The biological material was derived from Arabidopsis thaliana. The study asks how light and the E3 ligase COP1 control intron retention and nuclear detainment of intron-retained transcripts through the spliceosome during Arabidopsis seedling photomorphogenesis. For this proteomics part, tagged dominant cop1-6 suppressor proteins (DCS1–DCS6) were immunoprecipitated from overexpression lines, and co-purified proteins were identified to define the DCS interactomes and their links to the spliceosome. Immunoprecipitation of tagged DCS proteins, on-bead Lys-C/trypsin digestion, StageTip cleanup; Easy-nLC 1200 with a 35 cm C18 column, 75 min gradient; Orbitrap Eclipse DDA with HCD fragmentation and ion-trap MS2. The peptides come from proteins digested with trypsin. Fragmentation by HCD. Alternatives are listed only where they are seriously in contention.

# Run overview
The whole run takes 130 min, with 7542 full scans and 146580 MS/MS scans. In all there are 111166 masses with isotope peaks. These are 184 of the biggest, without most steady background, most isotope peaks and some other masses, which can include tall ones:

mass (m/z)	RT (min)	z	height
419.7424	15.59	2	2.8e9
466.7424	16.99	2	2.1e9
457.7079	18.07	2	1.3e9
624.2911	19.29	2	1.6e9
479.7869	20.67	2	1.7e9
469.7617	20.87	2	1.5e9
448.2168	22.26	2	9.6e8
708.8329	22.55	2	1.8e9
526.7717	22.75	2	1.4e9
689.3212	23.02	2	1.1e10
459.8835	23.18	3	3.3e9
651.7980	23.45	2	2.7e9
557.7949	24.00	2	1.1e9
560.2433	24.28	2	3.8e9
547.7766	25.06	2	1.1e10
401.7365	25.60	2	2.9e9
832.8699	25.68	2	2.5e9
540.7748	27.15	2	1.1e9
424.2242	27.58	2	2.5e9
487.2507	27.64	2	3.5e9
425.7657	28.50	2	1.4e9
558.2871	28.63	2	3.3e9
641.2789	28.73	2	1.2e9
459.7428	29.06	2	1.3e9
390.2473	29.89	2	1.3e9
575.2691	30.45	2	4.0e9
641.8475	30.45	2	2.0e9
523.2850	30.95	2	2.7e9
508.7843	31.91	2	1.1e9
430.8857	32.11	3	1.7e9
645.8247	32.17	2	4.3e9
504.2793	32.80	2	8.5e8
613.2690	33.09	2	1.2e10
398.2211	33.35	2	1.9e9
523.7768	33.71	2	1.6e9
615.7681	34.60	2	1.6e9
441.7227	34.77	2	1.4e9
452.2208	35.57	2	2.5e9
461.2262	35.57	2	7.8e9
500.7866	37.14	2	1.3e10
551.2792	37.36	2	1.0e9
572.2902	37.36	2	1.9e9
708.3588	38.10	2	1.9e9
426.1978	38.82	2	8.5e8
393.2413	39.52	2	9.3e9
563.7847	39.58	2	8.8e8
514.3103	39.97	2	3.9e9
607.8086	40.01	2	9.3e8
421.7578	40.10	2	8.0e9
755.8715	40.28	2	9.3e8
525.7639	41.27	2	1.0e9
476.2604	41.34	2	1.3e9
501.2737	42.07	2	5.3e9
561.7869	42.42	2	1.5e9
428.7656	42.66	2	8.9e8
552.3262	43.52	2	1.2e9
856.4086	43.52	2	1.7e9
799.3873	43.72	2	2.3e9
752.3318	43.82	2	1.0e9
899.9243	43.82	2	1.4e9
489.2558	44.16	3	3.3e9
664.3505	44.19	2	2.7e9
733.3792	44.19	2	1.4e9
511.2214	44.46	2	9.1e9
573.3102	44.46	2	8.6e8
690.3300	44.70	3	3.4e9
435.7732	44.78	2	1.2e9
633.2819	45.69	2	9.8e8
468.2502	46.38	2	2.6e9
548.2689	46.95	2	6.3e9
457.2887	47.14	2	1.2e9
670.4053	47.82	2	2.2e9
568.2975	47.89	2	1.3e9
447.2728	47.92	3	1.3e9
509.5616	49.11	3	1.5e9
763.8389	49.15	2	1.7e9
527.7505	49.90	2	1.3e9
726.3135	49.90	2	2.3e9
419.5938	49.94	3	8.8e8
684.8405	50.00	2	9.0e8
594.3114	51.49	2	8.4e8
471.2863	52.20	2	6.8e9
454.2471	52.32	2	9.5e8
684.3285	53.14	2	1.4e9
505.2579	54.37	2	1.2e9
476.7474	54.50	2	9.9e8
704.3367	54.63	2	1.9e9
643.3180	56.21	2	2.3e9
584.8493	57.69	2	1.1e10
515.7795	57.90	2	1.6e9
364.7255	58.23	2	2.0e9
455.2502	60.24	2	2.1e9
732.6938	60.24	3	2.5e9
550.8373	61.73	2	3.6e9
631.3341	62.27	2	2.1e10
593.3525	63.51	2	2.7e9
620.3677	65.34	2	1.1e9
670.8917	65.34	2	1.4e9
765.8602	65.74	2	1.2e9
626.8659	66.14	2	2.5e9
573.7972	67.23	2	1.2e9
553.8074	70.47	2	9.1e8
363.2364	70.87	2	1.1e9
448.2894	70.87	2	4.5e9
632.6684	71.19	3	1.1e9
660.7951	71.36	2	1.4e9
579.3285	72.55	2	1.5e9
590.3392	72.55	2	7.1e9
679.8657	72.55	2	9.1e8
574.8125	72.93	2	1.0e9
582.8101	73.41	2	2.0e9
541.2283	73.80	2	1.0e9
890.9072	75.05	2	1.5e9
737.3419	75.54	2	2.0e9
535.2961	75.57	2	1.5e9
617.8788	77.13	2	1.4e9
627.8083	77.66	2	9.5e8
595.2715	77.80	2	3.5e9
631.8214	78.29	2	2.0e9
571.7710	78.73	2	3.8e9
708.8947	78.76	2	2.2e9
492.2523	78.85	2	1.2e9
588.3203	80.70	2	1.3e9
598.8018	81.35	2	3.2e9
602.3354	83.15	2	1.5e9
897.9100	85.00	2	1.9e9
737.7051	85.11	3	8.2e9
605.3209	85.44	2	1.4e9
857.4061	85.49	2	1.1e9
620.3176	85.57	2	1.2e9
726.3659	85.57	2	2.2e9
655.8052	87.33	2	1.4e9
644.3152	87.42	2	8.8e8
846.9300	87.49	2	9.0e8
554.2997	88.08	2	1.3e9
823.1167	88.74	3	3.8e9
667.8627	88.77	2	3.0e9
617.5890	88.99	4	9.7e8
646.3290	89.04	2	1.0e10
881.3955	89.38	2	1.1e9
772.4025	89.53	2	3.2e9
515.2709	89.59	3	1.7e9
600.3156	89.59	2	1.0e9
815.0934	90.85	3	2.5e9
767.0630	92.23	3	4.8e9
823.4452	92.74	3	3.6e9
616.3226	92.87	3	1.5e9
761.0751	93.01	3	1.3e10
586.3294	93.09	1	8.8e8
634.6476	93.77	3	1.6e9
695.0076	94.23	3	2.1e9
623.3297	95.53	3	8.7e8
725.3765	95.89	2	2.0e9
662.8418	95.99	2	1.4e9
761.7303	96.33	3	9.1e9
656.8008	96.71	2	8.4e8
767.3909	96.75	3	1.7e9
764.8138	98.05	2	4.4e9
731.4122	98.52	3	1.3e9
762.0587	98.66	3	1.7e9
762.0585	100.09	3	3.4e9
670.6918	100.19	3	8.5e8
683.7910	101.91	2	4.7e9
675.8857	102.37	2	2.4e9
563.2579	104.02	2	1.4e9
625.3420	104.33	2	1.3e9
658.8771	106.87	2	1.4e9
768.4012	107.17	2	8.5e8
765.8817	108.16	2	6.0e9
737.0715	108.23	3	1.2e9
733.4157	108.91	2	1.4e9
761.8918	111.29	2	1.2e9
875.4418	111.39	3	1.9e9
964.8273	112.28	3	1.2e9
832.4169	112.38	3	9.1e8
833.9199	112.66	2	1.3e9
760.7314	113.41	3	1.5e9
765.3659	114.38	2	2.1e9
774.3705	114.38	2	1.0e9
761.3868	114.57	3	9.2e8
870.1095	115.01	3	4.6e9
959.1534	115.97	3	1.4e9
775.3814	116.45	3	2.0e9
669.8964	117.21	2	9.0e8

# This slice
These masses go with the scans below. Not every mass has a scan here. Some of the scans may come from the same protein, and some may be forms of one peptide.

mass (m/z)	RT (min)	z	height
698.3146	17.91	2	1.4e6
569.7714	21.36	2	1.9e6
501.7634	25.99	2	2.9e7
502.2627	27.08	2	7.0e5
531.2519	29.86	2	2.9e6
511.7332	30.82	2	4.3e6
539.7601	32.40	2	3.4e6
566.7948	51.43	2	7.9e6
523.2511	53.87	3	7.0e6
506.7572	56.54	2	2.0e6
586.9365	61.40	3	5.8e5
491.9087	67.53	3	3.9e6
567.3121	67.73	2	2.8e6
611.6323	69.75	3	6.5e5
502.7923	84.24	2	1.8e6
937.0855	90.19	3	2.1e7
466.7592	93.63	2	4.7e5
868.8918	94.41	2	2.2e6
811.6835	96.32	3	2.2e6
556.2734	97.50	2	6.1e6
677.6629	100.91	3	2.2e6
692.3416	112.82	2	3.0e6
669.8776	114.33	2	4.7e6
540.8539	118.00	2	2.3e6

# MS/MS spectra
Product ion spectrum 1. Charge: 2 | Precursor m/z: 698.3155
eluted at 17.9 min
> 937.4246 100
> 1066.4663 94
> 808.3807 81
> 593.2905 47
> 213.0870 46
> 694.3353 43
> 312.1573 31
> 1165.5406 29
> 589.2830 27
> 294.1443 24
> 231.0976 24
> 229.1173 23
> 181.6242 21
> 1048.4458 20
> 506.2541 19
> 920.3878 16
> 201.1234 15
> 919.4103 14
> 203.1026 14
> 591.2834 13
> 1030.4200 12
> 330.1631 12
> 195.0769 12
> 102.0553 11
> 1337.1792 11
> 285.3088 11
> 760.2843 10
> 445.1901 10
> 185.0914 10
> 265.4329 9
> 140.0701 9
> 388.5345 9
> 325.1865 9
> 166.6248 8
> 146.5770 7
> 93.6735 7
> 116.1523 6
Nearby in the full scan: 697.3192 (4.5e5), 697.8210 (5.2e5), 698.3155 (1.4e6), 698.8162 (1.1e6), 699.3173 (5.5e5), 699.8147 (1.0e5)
Candidate: ETVEENTSTTER [99%]
Peak labels: {"506.2541": "y4", "593.2905": "y5 +S", "694.3353": "y6 +T", "808.3807": "y7 +N", "937.4246": "y8 +E", "1066.4663": "y9 +E", "1165.5406": "y10 +V", "231.0976": "b2 +ET", "330.1631": "b3 +V", "919.4103": "y8-H2O", "1048.4458": "y9-H2O", "213.0870": "b2-H2O", "312.1573": "b3-H2O", "102.0553": "a1", "203.1026": "a2", "201.1234": "TV internal", "229.1173": "VE internal"}

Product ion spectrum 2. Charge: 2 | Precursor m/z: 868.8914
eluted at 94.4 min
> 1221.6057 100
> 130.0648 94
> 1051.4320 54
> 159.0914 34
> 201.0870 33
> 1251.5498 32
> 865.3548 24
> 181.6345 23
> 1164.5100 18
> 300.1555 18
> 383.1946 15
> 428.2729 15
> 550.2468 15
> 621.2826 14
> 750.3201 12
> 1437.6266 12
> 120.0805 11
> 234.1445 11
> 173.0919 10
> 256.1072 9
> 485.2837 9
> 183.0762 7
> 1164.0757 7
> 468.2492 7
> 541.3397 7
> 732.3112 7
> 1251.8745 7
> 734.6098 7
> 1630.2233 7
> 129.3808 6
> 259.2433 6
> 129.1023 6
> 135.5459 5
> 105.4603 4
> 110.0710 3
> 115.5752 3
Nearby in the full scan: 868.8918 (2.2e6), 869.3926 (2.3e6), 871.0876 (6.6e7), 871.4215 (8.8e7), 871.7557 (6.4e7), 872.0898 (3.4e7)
Candidate: EAVWSIWDEANSDSK [99%]
Peak labels: {"234.1445": "y2 +SK", "550.2468": "y5 +NSD", "621.2826": "y6 +A", "750.3201": "y7 +E", "865.3548": "y8 +D", "1051.4320": "y9 +W", "1164.5100": "y10 +I", "1251.5498": "y11 +S", "1437.6266": "y12 +W", "201.0870": "b2 +EA", "300.1555": "b3 +V", "129.1023": "y1-H2O", "732.3112": "y7-H2O", "183.0762": "b2-H2O", "173.0919": "a2", "159.0914": "imm. W"}

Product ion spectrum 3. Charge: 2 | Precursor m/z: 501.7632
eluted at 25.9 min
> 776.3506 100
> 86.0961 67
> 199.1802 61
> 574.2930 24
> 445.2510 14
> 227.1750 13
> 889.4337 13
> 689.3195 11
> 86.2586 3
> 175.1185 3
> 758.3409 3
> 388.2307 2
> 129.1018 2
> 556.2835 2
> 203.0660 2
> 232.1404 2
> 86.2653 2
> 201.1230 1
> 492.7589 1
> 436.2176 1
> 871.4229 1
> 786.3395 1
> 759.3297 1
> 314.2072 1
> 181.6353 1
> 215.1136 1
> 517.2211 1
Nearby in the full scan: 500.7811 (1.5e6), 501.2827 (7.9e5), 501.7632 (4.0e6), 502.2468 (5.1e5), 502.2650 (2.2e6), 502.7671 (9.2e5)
Candidate: IISDEGGVGR [99%]
Peak labels: {"175.1185": "y1 +R", "232.1404": "y2 +G", "388.2307": "y4 +GV", "445.2510": "y5 +G", "574.2930": "y6 +E", "689.3195": "y7 +D", "776.3506": "y8 +S", "889.4337": "y9 +I", "227.1750": "b2 +II", "314.2072": "b3 +S", "215.1136": "y2-NH3", "556.2835": "y6-H2O", "758.3409": "y8-H2O", "759.3297": "y8-NH3", "871.4229": "y9-H2O", "436.2176": "y9-H2O^2", "199.1802": "a2", "492.7589": "p-H2O^2", "201.1230": "IS internal", "203.0660": "SD internal", "86.0961": "imm. L/I"}

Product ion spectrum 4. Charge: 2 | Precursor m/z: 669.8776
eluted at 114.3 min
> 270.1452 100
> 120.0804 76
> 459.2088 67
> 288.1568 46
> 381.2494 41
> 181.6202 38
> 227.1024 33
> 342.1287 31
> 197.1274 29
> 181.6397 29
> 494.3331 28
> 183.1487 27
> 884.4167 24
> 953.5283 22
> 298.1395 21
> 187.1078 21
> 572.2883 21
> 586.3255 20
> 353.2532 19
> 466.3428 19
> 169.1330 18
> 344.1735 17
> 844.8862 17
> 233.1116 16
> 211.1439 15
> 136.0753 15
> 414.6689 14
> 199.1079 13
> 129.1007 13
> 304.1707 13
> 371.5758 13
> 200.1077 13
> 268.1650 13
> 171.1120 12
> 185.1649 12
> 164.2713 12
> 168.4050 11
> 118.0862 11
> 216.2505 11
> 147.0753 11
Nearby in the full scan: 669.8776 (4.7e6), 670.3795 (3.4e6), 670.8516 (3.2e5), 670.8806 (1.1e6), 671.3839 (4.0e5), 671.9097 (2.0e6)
Candidate: SSLVPIGLLPEDV [90%]
Peak labels: {"118.0862": "y1 +V", "233.1116": "y2 +D", "459.2088": "y4 +PE", "572.2883": "y5 +L", "288.1568": "b3 +SSL", "270.1452": "b3-H2O", "147.0753": "a2", "268.1650": "PIG internal", "342.1287": "PED internal", "381.2494": "PIGL internal", "494.3331": "PIGLL internal"}

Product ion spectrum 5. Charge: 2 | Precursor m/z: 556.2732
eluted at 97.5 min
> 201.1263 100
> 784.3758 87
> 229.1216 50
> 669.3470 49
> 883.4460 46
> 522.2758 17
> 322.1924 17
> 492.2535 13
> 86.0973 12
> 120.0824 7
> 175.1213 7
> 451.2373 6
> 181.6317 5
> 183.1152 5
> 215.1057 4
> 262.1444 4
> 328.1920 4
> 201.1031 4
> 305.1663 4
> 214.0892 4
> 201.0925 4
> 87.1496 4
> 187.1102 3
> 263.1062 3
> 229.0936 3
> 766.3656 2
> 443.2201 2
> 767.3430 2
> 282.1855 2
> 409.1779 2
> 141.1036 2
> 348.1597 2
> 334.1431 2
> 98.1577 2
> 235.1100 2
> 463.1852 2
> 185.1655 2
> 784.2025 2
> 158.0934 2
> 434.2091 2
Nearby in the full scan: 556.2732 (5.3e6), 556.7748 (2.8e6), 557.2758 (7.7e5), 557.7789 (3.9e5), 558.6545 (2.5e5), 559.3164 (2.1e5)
Candidate: DLVDFAEFR [99%]
Peak labels: {"175.1213": "y1 +R", "322.1924": "y2 +F", "451.2373": "y3 +E", "522.2758": "y4 +A", "669.3470": "y5 +F", "784.3758": "y6 +D", "883.4460": "y7 +V", "229.1216": "b2 +DL", "328.1920": "b3 +V", "443.2201": "b4 +D", "158.0934": "y1-NH3", "305.1663": "y2-NH3", "434.2091": "y3-NH3", "766.3656": "y6-H2O", "767.3430": "y6-NH3", "201.1263": "a2", "187.1102": "VD-CO internal", "215.1057": "VD internal", "235.1100": "DF-CO internal", "263.1062": "DF internal", "334.1431": "DFA internal", "348.1597": "FAE internal", "86.0973": "imm. L/I", "120.0824": "imm. F"}

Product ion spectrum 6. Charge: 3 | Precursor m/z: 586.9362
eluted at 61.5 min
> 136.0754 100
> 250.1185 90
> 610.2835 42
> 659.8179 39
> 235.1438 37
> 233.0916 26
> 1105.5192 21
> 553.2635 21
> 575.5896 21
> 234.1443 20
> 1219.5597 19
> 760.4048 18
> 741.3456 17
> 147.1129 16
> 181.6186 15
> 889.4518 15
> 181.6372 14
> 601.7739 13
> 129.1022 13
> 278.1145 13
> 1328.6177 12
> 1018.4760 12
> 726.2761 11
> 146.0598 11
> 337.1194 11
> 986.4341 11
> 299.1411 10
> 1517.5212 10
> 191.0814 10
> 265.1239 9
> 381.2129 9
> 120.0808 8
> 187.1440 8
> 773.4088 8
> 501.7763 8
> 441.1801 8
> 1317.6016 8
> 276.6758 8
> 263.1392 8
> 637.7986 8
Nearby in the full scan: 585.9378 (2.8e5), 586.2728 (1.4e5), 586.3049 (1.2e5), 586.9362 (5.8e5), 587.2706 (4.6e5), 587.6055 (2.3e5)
Candidate: NYYVNSEEHELFSK [99%]
Peak labels: {"147.1129": "y1 +K", "234.1443": "y2 +S", "381.2129": "y3 +F", "760.4048": "y6 +HEL", "889.4518": "y7 +E", "1018.4760": "y8 +E", "1105.5192": "y9 +S", "553.2635": "y9^2", "1219.5597": "y10 +N", "610.2835": "y10^2", "659.8179": "y11^2 +V", "741.3456": "y12^2 +Y", "278.1145": "b2 +NY", "441.1801": "b3 +Y", "129.1022": "y1-H2O", "601.7739": "y10-NH3^2", "250.1185": "a2", "235.1438": "YV-CO internal", "263.1392": "YV internal", "120.0808": "imm. F", "136.0754": "imm. Y"}

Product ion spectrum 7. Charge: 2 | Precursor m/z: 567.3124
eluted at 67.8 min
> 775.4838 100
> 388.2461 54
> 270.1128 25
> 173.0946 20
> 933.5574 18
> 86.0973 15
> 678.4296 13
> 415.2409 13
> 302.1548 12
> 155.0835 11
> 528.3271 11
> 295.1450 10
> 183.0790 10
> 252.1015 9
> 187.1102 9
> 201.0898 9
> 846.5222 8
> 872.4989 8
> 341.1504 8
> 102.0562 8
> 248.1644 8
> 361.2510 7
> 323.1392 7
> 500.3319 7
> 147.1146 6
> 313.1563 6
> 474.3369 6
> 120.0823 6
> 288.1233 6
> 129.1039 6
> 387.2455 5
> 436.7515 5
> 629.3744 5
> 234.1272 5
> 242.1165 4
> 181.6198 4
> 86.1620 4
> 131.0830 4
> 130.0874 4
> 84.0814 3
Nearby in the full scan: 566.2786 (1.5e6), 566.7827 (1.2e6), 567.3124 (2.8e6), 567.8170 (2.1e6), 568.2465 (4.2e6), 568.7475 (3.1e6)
Candidate: EASAPGFLLTK [99%]
Peak labels: {"147.1146": "y1 +K", "248.1644": "y2 +T", "361.2510": "y3 +L", "474.3369": "y4 +L", "678.4296": "y6 +GF", "775.4838": "y7 +P", "388.2461": "y7^2", "846.5222": "y8 +A", "933.5574": "y9 +S", "201.0898": "b2 +EA", "288.1233": "b3 +S", "129.1039": "y1-H2O", "130.0874": "y1-NH3", "183.0790": "b2-H2O", "270.1128": "b3-H2O", "341.1504": "b4-H2O", "102.0562": "a1", "173.0946": "a2", "155.0835": "PG internal", "302.1548": "PGF internal", "313.1563": "SAPG internal", "415.2409": "PGFL internal", "528.3271": "PGFLL internal", "629.3744": "PGFLLT internal", "84.0814": "imm. K-NH3", "86.0973": "imm. L/I", "120.0823": "imm. F"}

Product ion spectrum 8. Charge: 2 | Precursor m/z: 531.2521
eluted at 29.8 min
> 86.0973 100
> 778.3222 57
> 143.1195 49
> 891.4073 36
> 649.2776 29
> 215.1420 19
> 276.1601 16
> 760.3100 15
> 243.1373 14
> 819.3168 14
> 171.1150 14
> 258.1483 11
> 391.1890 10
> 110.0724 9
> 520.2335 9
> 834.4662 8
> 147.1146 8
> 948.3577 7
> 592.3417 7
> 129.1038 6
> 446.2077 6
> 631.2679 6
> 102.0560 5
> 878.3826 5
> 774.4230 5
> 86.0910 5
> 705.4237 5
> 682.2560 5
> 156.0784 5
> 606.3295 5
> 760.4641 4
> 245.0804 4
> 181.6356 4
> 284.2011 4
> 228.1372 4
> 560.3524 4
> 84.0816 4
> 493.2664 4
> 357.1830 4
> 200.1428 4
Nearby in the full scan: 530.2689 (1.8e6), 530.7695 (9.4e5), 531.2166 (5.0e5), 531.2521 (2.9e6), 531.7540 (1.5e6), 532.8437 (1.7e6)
Candidate: GLIEEEDEK [99%]
Peak labels: {"147.1146": "y1 +K", "276.1601": "y2 +E", "391.1890": "y3 +D", "520.2335": "y4 +E", "649.2776": "y5 +E", "778.3222": "y6 +E", "891.4073": "y7 +I", "446.2077": "y7^2", "171.1150": "b2 +GL", "284.2011": "b3 +I", "129.1038": "y1-H2O", "258.1483": "y2-H2O", "631.2679": "y5-H2O", "760.3100": "y6-H2O", "143.1195": "a2", "215.1420": "IE-CO internal", "243.1373": "IE internal", "245.0804": "ED internal", "84.0816": "imm. K-NH3", "86.0973": "imm. L/I", "102.0560": "imm. E"}

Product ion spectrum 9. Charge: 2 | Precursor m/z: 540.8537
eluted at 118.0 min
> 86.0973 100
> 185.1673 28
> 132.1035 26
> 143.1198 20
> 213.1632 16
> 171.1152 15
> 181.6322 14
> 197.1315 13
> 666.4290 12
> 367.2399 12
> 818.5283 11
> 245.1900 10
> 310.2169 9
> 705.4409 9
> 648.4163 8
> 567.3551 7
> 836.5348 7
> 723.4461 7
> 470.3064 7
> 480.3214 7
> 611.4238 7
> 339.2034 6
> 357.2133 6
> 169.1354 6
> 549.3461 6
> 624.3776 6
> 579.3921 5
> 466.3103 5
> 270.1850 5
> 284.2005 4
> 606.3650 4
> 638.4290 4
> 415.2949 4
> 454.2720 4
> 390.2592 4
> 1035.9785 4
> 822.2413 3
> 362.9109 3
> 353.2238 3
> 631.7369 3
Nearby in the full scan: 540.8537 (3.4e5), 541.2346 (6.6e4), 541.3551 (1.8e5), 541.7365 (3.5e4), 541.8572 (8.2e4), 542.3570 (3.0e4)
Candidate: VIGSLPVIGLL [99%]
Peak labels: {"132.1035": "y1 +L", "245.1900": "y2 +L", "415.2949": "y4 +IG", "611.4238": "y6 +PV", "213.1632": "b2 +VI", "270.1850": "b3 +G", "357.2133": "b4 +S", "470.3064": "b5 +L", "567.3551": "b6 +P", "666.4290": "b7 +V", "836.5348": "b9 +IG", "284.2005": "y3-H2O", "339.2034": "b4-H2O", "549.3461": "b6-H2O", "648.4163": "b7-H2O", "818.5283": "b9-H2O", "185.1673": "a2", "638.4290": "a7", "143.1198": "IG-CO internal", "169.1354": "PV-CO internal", "171.1152": "IG internal", "197.1315": "PV internal", "310.2169": "LPV internal", "367.2399": "PVIG internal", "480.3214": "PVIGL internal", "86.0973": "imm. L/I"}

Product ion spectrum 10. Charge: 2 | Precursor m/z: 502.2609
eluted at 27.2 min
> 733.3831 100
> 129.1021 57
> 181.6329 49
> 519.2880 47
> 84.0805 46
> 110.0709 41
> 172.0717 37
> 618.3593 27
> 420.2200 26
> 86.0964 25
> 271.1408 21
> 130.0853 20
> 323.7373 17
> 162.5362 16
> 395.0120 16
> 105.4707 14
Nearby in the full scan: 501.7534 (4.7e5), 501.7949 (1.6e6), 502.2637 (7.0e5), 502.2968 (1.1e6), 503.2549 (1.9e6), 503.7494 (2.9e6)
Candidate: NGVDVVSGTR [99%]
Peak labels: {"420.2200": "y4", "519.2880": "y5 +V", "618.3593": "y6 +V", "733.3831": "y7 +D", "172.0717": "b2 +NG", "271.1408": "b3 +V"}

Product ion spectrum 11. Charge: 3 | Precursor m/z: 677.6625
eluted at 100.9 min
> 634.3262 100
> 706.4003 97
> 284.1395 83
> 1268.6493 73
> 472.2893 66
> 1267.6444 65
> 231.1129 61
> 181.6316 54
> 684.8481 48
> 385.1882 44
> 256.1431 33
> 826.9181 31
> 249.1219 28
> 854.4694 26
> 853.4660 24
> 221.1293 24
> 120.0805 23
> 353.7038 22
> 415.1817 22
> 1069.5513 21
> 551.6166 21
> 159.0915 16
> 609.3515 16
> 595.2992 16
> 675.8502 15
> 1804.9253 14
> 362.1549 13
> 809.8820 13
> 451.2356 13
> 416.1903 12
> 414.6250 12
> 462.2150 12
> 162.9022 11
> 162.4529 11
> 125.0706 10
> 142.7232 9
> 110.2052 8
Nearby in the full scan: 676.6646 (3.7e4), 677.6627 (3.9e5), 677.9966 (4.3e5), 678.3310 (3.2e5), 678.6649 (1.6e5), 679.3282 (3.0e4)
Candidate: FTMPWTPTSEFPHPLSR [99%]
Peak labels: {"472.2893": "y4", "609.3515": "y5 +H", "706.4003": "y6 +P", "353.7038": "y6^2", "853.4660": "y7 +F", "1069.5513": "y9 +SE", "1267.6444": "y11 +PT", "634.3262": "y11^2", "684.8481": "y12^2 +T", "249.1219": "b2 +FT", "675.8502": "y12-H2O^2", "231.1129": "b2-H2O", "362.1549": "b3-H2O", "221.1293": "a2", "256.1431": "PW-CO internal", "284.1395": "PW internal", "385.1882": "PWT internal", "415.1817": "MPW internal", "120.0805": "imm. F", "159.0915": "imm. W", "854.4694": "y7 iso1", "1268.6493": "y11 iso1"}

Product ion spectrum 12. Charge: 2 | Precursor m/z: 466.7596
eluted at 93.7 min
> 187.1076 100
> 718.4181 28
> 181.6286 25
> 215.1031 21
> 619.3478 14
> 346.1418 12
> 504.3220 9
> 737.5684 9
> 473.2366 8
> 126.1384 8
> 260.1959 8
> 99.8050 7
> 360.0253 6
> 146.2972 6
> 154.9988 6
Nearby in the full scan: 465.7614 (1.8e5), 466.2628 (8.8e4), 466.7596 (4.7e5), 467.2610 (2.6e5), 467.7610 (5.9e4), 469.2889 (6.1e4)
Candidate: DVVDMLLK [98%]
Peak labels: {"260.1959": "y2 +LK", "504.3220": "y4 +ML", "619.3478": "y5 +D", "718.4181": "y6 +V", "215.1031": "b2 +DV", "187.1076": "a2", "346.1418": "VDM internal"}

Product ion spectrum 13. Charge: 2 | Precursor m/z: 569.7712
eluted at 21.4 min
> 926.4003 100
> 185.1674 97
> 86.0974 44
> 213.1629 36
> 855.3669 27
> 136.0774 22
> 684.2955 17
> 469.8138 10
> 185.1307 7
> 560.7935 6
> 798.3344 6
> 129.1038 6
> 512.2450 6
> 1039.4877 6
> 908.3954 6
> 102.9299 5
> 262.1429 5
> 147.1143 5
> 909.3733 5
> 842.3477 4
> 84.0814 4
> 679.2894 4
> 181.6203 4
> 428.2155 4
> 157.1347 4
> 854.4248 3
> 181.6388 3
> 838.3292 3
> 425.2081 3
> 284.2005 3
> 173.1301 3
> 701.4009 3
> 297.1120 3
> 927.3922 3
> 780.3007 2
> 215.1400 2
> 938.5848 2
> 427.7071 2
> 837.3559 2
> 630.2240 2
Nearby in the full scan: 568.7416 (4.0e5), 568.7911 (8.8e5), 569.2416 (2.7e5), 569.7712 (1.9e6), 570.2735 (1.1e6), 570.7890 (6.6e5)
Candidate: VIAGNN[+0.9840]GSYDK [95%]
Peak labels: {"147.1143": "y1 +K", "262.1429": "y2 +D", "425.2081": "y3 +Y", "512.2450": "y4 +S", "684.2955": "y6 +N[+0.9840]G", "798.3344": "y7 +N", "855.3669": "y8 +G", "926.4003": "y9 +A", "1039.4877": "y10 +I", "213.1629": "b2 +VI", "284.2005": "b3 +A", "129.1038": "y1-H2O", "837.3559": "y8-H2O", "838.3292": "y8-NH3", "908.3954": "y9-H2O", "909.3733": "y9-NH3", "185.1674": "a2", "157.1347": "IA-CO internal", "185.1307": "IA internal", "84.0814": "imm. K-NH3", "86.0974": "imm. L/I", "136.0774": "imm. Y"}

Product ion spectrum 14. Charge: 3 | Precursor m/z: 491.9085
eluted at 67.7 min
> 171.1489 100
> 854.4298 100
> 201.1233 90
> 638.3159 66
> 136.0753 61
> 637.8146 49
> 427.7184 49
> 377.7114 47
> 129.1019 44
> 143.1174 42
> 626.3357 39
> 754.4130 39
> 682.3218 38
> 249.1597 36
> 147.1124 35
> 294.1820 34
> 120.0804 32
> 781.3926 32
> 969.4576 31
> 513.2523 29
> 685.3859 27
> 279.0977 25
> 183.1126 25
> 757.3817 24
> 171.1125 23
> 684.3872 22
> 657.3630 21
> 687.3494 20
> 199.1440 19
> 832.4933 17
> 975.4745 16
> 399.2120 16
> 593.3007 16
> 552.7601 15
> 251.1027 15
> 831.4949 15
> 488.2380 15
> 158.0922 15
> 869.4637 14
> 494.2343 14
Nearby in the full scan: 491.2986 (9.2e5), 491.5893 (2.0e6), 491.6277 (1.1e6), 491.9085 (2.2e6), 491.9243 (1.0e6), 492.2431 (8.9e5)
Candidate: IYDIDPMLNSHR [99%]
Peak labels: {"399.2120": "y3 +SHR", "513.2523": "y4 +N", "626.3357": "y5 +L", "757.3817": "y6 +M", "854.4298": "y7 +P", "427.7184": "y7^2", "969.4576": "y8 +D", "158.0922": "y1-NH3", "249.1597": "a2", "136.0753": "imm. Y"}

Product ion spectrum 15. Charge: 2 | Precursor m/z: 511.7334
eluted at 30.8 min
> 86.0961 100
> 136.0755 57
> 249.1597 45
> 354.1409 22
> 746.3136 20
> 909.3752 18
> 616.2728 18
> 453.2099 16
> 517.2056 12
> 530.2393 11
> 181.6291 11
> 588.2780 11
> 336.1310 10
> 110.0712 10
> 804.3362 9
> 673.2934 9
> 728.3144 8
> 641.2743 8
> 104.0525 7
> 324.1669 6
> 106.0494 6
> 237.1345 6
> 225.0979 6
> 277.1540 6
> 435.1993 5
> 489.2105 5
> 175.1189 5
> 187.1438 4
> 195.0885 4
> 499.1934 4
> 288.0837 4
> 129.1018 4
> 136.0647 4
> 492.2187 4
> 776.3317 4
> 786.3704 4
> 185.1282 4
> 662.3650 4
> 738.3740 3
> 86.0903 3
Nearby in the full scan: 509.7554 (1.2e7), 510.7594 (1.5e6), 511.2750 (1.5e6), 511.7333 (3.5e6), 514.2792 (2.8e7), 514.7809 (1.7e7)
Candidate: IYESHVGMS [98%]
Peak labels: {"106.0494": "y1 +S", "530.2393": "y5", "746.3136": "y7 +ES", "909.3752": "y8 +Y", "277.1540": "b2 +IY", "786.3704": "b7", "249.1597": "a2", "225.0979": "SH internal", "237.1345": "HV internal", "324.1669": "SHV internal", "336.1310": "ESH-H2O internal", "354.1409": "ESH internal", "453.2099": "ESHV internal", "517.2056": "YESH internal", "86.0961": "imm. L/I", "104.0525": "imm. M", "110.0712": "imm. H", "136.0755": "imm. Y"}

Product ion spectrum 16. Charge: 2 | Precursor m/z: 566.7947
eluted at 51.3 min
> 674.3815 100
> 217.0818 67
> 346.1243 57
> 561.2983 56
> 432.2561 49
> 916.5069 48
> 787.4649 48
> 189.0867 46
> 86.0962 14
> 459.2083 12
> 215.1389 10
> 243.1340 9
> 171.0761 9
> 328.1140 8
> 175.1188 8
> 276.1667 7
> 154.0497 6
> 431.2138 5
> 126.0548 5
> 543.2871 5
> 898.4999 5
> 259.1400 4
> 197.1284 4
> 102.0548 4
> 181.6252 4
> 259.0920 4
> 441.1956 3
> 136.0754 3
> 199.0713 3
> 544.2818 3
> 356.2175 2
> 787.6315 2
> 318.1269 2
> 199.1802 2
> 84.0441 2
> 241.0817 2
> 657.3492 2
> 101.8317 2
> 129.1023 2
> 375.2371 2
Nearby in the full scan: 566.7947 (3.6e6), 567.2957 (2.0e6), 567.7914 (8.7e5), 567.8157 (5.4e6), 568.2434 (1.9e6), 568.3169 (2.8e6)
Candidate: SEEILEGVTR [99%]
Peak labels: {"175.1188": "y1 +R", "276.1667": "y2 +T", "375.2371": "y3 +V", "432.2561": "y4 +G", "561.2983": "y5 +E", "674.3815": "y6 +L", "787.4649": "y7 +I", "916.5069": "y8 +E", "217.0818": "b2 +SE", "346.1243": "b3 +E", "459.2083": "b4 +I", "259.1400": "y2-NH3", "543.2871": "y5-H2O", "898.4999": "y8-H2O", "199.0713": "b2-H2O", "328.1140": "b3-H2O", "441.1956": "b4-H2O", "189.0867": "a2", "318.1269": "a3", "431.2138": "a4", "215.1389": "EI-CO internal", "241.0817": "EE-H2O internal", "243.1340": "EI internal", "259.0920": "EE internal", "356.2175": "EIL internal", "84.0441": "imm. E-H2O", "86.0962": "imm. L/I", "102.0548": "imm. E"}

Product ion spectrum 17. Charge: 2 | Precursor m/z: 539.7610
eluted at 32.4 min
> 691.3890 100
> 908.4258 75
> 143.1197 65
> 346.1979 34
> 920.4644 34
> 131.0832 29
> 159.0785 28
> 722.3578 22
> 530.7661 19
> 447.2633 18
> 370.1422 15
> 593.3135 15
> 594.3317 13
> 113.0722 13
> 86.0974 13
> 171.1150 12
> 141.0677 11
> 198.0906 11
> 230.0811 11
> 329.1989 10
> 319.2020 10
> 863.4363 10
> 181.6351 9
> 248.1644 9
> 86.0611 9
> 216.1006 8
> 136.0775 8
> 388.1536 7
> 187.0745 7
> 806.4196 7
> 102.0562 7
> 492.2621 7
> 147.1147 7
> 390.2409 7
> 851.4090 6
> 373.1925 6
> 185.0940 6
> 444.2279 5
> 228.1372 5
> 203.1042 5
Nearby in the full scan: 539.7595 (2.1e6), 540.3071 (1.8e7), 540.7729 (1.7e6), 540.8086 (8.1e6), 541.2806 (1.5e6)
Candidate: GTGGDPFGAATK [99%]
Peak labels: {"147.1147": "y1 +K", "248.1644": "y2 +T", "319.2020": "y3 +A", "390.2409": "y4 +A", "447.2633": "y5 +G", "594.3317": "y6 +F", "691.3890": "y7 +P", "346.1979": "y7^2", "806.4196": "y8 +D", "863.4363": "y9 +G", "920.4644": "y10 +G", "159.0785": "b2 +GT", "216.1006": "b3 +G", "388.1536": "b5 +GD", "141.0677": "b2-H2O", "198.0906": "b3-H2O", "370.1422": "b5-H2O", "131.0832": "a2", "530.7661": "p-H2O^2", "230.0811": "GGD internal", "373.1925": "PFGA internal", "444.2279": "PFGAA internal"}

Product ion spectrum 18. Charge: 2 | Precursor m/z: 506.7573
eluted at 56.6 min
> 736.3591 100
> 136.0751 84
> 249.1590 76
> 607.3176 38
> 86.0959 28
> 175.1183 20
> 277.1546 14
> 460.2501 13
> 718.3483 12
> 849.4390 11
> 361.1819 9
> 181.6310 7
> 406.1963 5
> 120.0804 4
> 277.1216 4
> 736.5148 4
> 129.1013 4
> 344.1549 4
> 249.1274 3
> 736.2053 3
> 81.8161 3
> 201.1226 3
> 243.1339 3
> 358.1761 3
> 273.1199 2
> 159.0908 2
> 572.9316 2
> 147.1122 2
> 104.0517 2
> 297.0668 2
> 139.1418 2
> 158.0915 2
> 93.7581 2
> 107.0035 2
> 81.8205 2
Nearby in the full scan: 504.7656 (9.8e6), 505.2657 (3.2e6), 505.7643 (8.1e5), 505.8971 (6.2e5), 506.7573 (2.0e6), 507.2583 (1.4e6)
Candidate: not identified

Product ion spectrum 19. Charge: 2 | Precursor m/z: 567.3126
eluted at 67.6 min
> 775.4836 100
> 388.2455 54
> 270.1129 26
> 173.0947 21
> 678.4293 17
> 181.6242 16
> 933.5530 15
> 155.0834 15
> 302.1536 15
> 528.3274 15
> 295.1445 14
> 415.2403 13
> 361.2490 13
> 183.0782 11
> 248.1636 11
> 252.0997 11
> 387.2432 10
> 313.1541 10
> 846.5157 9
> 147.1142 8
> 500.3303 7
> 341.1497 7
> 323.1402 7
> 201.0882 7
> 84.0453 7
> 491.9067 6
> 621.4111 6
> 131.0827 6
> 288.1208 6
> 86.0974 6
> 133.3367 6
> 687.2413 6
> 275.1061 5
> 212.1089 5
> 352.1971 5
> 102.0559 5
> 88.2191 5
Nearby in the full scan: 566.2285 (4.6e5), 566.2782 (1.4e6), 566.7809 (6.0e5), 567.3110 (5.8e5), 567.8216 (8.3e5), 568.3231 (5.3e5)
The same precursor as scan 7 and at about the same time. Recurring here: scan 7's y1, y2, y3, y6, y7, y7^2, y8 and y9.
Candidate: EASAPGFLLTK [99%]
Peak labels: {"147.1142": "y1 +K", "248.1636": "y2 +T", "361.2490": "y3 +L", "621.4111": "y5 +FL", "678.4293": "y6 +G", "775.4836": "y7 +P", "388.2455": "y7^2", "846.5157": "y8 +A", "933.5530": "y9 +S", "201.0882": "b2 +EA", "288.1208": "b3 +S", "415.2403": "y8-NH3^2", "183.0782": "b2-H2O", "270.1129": "b3-H2O", "341.1497": "b4-H2O", "102.0559": "a1", "173.0947": "a2", "155.0834": "PG internal", "302.1536": "PGF internal", "313.1541": "SAPG internal", "528.3274": "PGFLL internal", "84.0453": "imm. E-H2O", "86.0974": "imm. L/I"}

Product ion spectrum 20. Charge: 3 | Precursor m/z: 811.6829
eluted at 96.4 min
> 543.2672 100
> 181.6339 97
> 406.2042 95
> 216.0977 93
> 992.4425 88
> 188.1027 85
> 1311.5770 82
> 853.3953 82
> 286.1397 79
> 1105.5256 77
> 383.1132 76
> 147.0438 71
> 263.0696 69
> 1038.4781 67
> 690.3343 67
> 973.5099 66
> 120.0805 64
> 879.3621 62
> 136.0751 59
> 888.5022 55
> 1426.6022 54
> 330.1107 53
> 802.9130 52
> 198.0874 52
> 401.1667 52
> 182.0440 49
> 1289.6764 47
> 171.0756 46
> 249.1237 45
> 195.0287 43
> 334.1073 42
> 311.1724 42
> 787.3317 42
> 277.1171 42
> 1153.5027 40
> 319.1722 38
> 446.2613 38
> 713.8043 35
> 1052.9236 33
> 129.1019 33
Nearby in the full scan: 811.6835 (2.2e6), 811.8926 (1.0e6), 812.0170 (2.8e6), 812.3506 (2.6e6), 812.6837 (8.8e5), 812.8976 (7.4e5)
Candidate: NTLDGLDMFDGTDGQYFHSGSR [99%]
Peak labels: {"319.1722": "y3 +GSR", "406.2042": "y4 +S", "543.2672": "y5 +H", "690.3343": "y6 +F", "853.3953": "y7 +Y", "1038.4781": "y9 +GQ", "1153.5027": "y10 +D", "1311.5770": "y12 +GT", "1426.6022": "y13 +D", "713.8043": "y13^2", "787.3317": "y14^2 +F", "1052.9236": "y19^2", "216.0977": "b2 +NT", "198.0874": "b2-H2O", "311.1724": "b3-H2O", "188.1027": "a2", "286.1397": "LDG internal", "401.1667": "DGLD internal", "120.0805": "imm. F", "136.0751": "imm. Y"}

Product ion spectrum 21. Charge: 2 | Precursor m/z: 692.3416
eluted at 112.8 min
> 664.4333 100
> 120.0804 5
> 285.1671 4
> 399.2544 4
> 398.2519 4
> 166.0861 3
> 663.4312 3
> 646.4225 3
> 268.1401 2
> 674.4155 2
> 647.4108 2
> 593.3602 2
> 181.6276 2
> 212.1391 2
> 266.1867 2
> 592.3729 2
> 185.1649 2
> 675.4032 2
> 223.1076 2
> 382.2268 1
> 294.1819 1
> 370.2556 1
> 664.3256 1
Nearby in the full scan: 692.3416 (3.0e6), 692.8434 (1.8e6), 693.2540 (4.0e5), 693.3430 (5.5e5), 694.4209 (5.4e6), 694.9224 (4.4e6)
Candidate: IVLDSDNSLFGGF [60%]
Peak labels: {"166.0861": "y1 +F", "223.1076": "y2 +G", "185.1649": "a2", "120.0804": "imm. F"}

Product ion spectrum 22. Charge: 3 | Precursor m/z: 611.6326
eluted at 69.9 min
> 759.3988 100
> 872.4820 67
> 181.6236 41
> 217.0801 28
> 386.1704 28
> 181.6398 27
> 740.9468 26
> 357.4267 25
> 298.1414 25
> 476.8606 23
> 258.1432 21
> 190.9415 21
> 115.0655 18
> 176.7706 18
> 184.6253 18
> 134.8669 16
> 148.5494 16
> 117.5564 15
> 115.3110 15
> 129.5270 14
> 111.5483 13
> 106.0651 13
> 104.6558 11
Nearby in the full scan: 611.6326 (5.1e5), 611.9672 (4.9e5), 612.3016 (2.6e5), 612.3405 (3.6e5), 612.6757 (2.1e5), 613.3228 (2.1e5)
Candidate: DTVSDDTQVLGNVDVQK [60%]
Peak labels: {"759.3988": "y7", "872.4820": "y8 +L", "217.0801": "b2 +DT", "258.1432": "y2-NH3", "298.1414": "b3-H2O"}

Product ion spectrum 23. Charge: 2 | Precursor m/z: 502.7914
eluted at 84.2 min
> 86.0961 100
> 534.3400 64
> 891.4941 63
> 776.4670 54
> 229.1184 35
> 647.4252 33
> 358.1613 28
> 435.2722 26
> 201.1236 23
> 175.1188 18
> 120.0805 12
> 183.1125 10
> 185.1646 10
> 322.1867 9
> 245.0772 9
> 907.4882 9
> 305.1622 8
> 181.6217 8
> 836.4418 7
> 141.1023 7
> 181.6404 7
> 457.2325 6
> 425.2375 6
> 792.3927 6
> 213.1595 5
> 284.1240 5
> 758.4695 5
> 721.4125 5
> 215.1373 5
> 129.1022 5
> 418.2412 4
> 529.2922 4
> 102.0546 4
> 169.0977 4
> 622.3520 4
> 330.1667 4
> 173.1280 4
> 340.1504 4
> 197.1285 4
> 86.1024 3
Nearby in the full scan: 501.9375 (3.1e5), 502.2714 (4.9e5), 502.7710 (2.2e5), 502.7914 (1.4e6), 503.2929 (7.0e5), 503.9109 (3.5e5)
Candidate: IDEIVIFR [99%]
Peak labels: {"175.1188": "y1 +R", "322.1867": "y2 +F", "435.2722": "y3 +I", "534.3400": "y4 +V", "647.4252": "y5 +I", "776.4670": "y6 +E", "891.4941": "y7 +D", "229.1184": "b2 +ID", "358.1613": "b3 +E", "305.1622": "y2-NH3", "418.2412": "y3-NH3", "340.1504": "b3-H2O", "201.1236": "a2", "330.1667": "a3", "185.1646": "IV-CO internal", "213.1595": "IV internal", "245.0772": "DE internal", "457.2325": "DEIV internal", "86.0961": "imm. L/I", "102.0546": "imm. E", "120.0805": "imm. F"}

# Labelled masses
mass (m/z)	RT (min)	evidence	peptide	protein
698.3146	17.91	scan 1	ETVEENTSTTER	CUL4
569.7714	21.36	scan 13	VIAGNN[+0.9840]GSYDK	SBE2.1
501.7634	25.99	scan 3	IISDEGGVGR	PSA3
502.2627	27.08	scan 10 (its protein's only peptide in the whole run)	NGVDVVSGTR	RBOHD (rests on one peptide)
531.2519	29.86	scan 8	GLIEEEDEK	PSA3
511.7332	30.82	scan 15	IYESHVGMS	SBE2.1
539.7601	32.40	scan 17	GTGGDPFGAATK	XYLA
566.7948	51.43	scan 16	SEEILEGVTR	PSA3
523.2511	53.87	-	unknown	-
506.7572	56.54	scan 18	unknown	-
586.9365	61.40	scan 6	NYYVNSEEHELFSK	PURA1
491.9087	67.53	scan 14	IYDIDPMLNSHR	SBE2.1
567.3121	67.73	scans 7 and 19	EASAPGFLLTK	CLPD
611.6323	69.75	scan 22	DTVSDDTQVLGNVDVQK (uncertain)	SBE2.1, if the peptide is right
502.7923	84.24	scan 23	IDEIVIFR	CLPD
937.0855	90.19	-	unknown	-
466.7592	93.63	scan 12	DVVDMLLK	VHA-G2
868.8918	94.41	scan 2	EAVWSIWDEANSDSK	CLPD
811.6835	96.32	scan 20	NTLDGLDMFDGTDGQYFHSGSR	SBE2.1
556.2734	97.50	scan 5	DLVDFAEFR	PSA3
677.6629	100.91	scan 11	FTMPWTPTSEFPHPLSR	UGT80A2
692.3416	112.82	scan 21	IVLDSDNSLFGGF (uncertain)	SBE2.1, if the peptide is right
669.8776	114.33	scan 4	SSLVPIGLLPEDV	SBE2.1
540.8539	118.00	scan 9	VIGSLPVIGLL	PSA3

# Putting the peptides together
- Scans 2, 7, 19 and 23: 3 peptides of Chaperone protein ClpD, chloroplastic (CLPD, P42762). These scans cover residues 137-151, 335-345 and 828-835 of its 945 residues.
- Scans 3, 5, 8, 9 and 16: 5 peptides of Photosystem I assembly factor PSA3, chloroplastic (PSA3, Q9M3C6). These scans cover residues 61-71, 74-92, 139-148 and 204-212 of its 277 residues.
- Scans 4, 13, 14, 15 and 20: 5 peptides of 1,4-alpha-glucan-branching enzyme 2-1, chloroplastic/amyloplastic (SBE2.1, O23647). These scans cover residues 160-171, 328-336, 424-445, 691-701 and 846-858 of its 858 residues. Scans 21 and 22 may belong here too.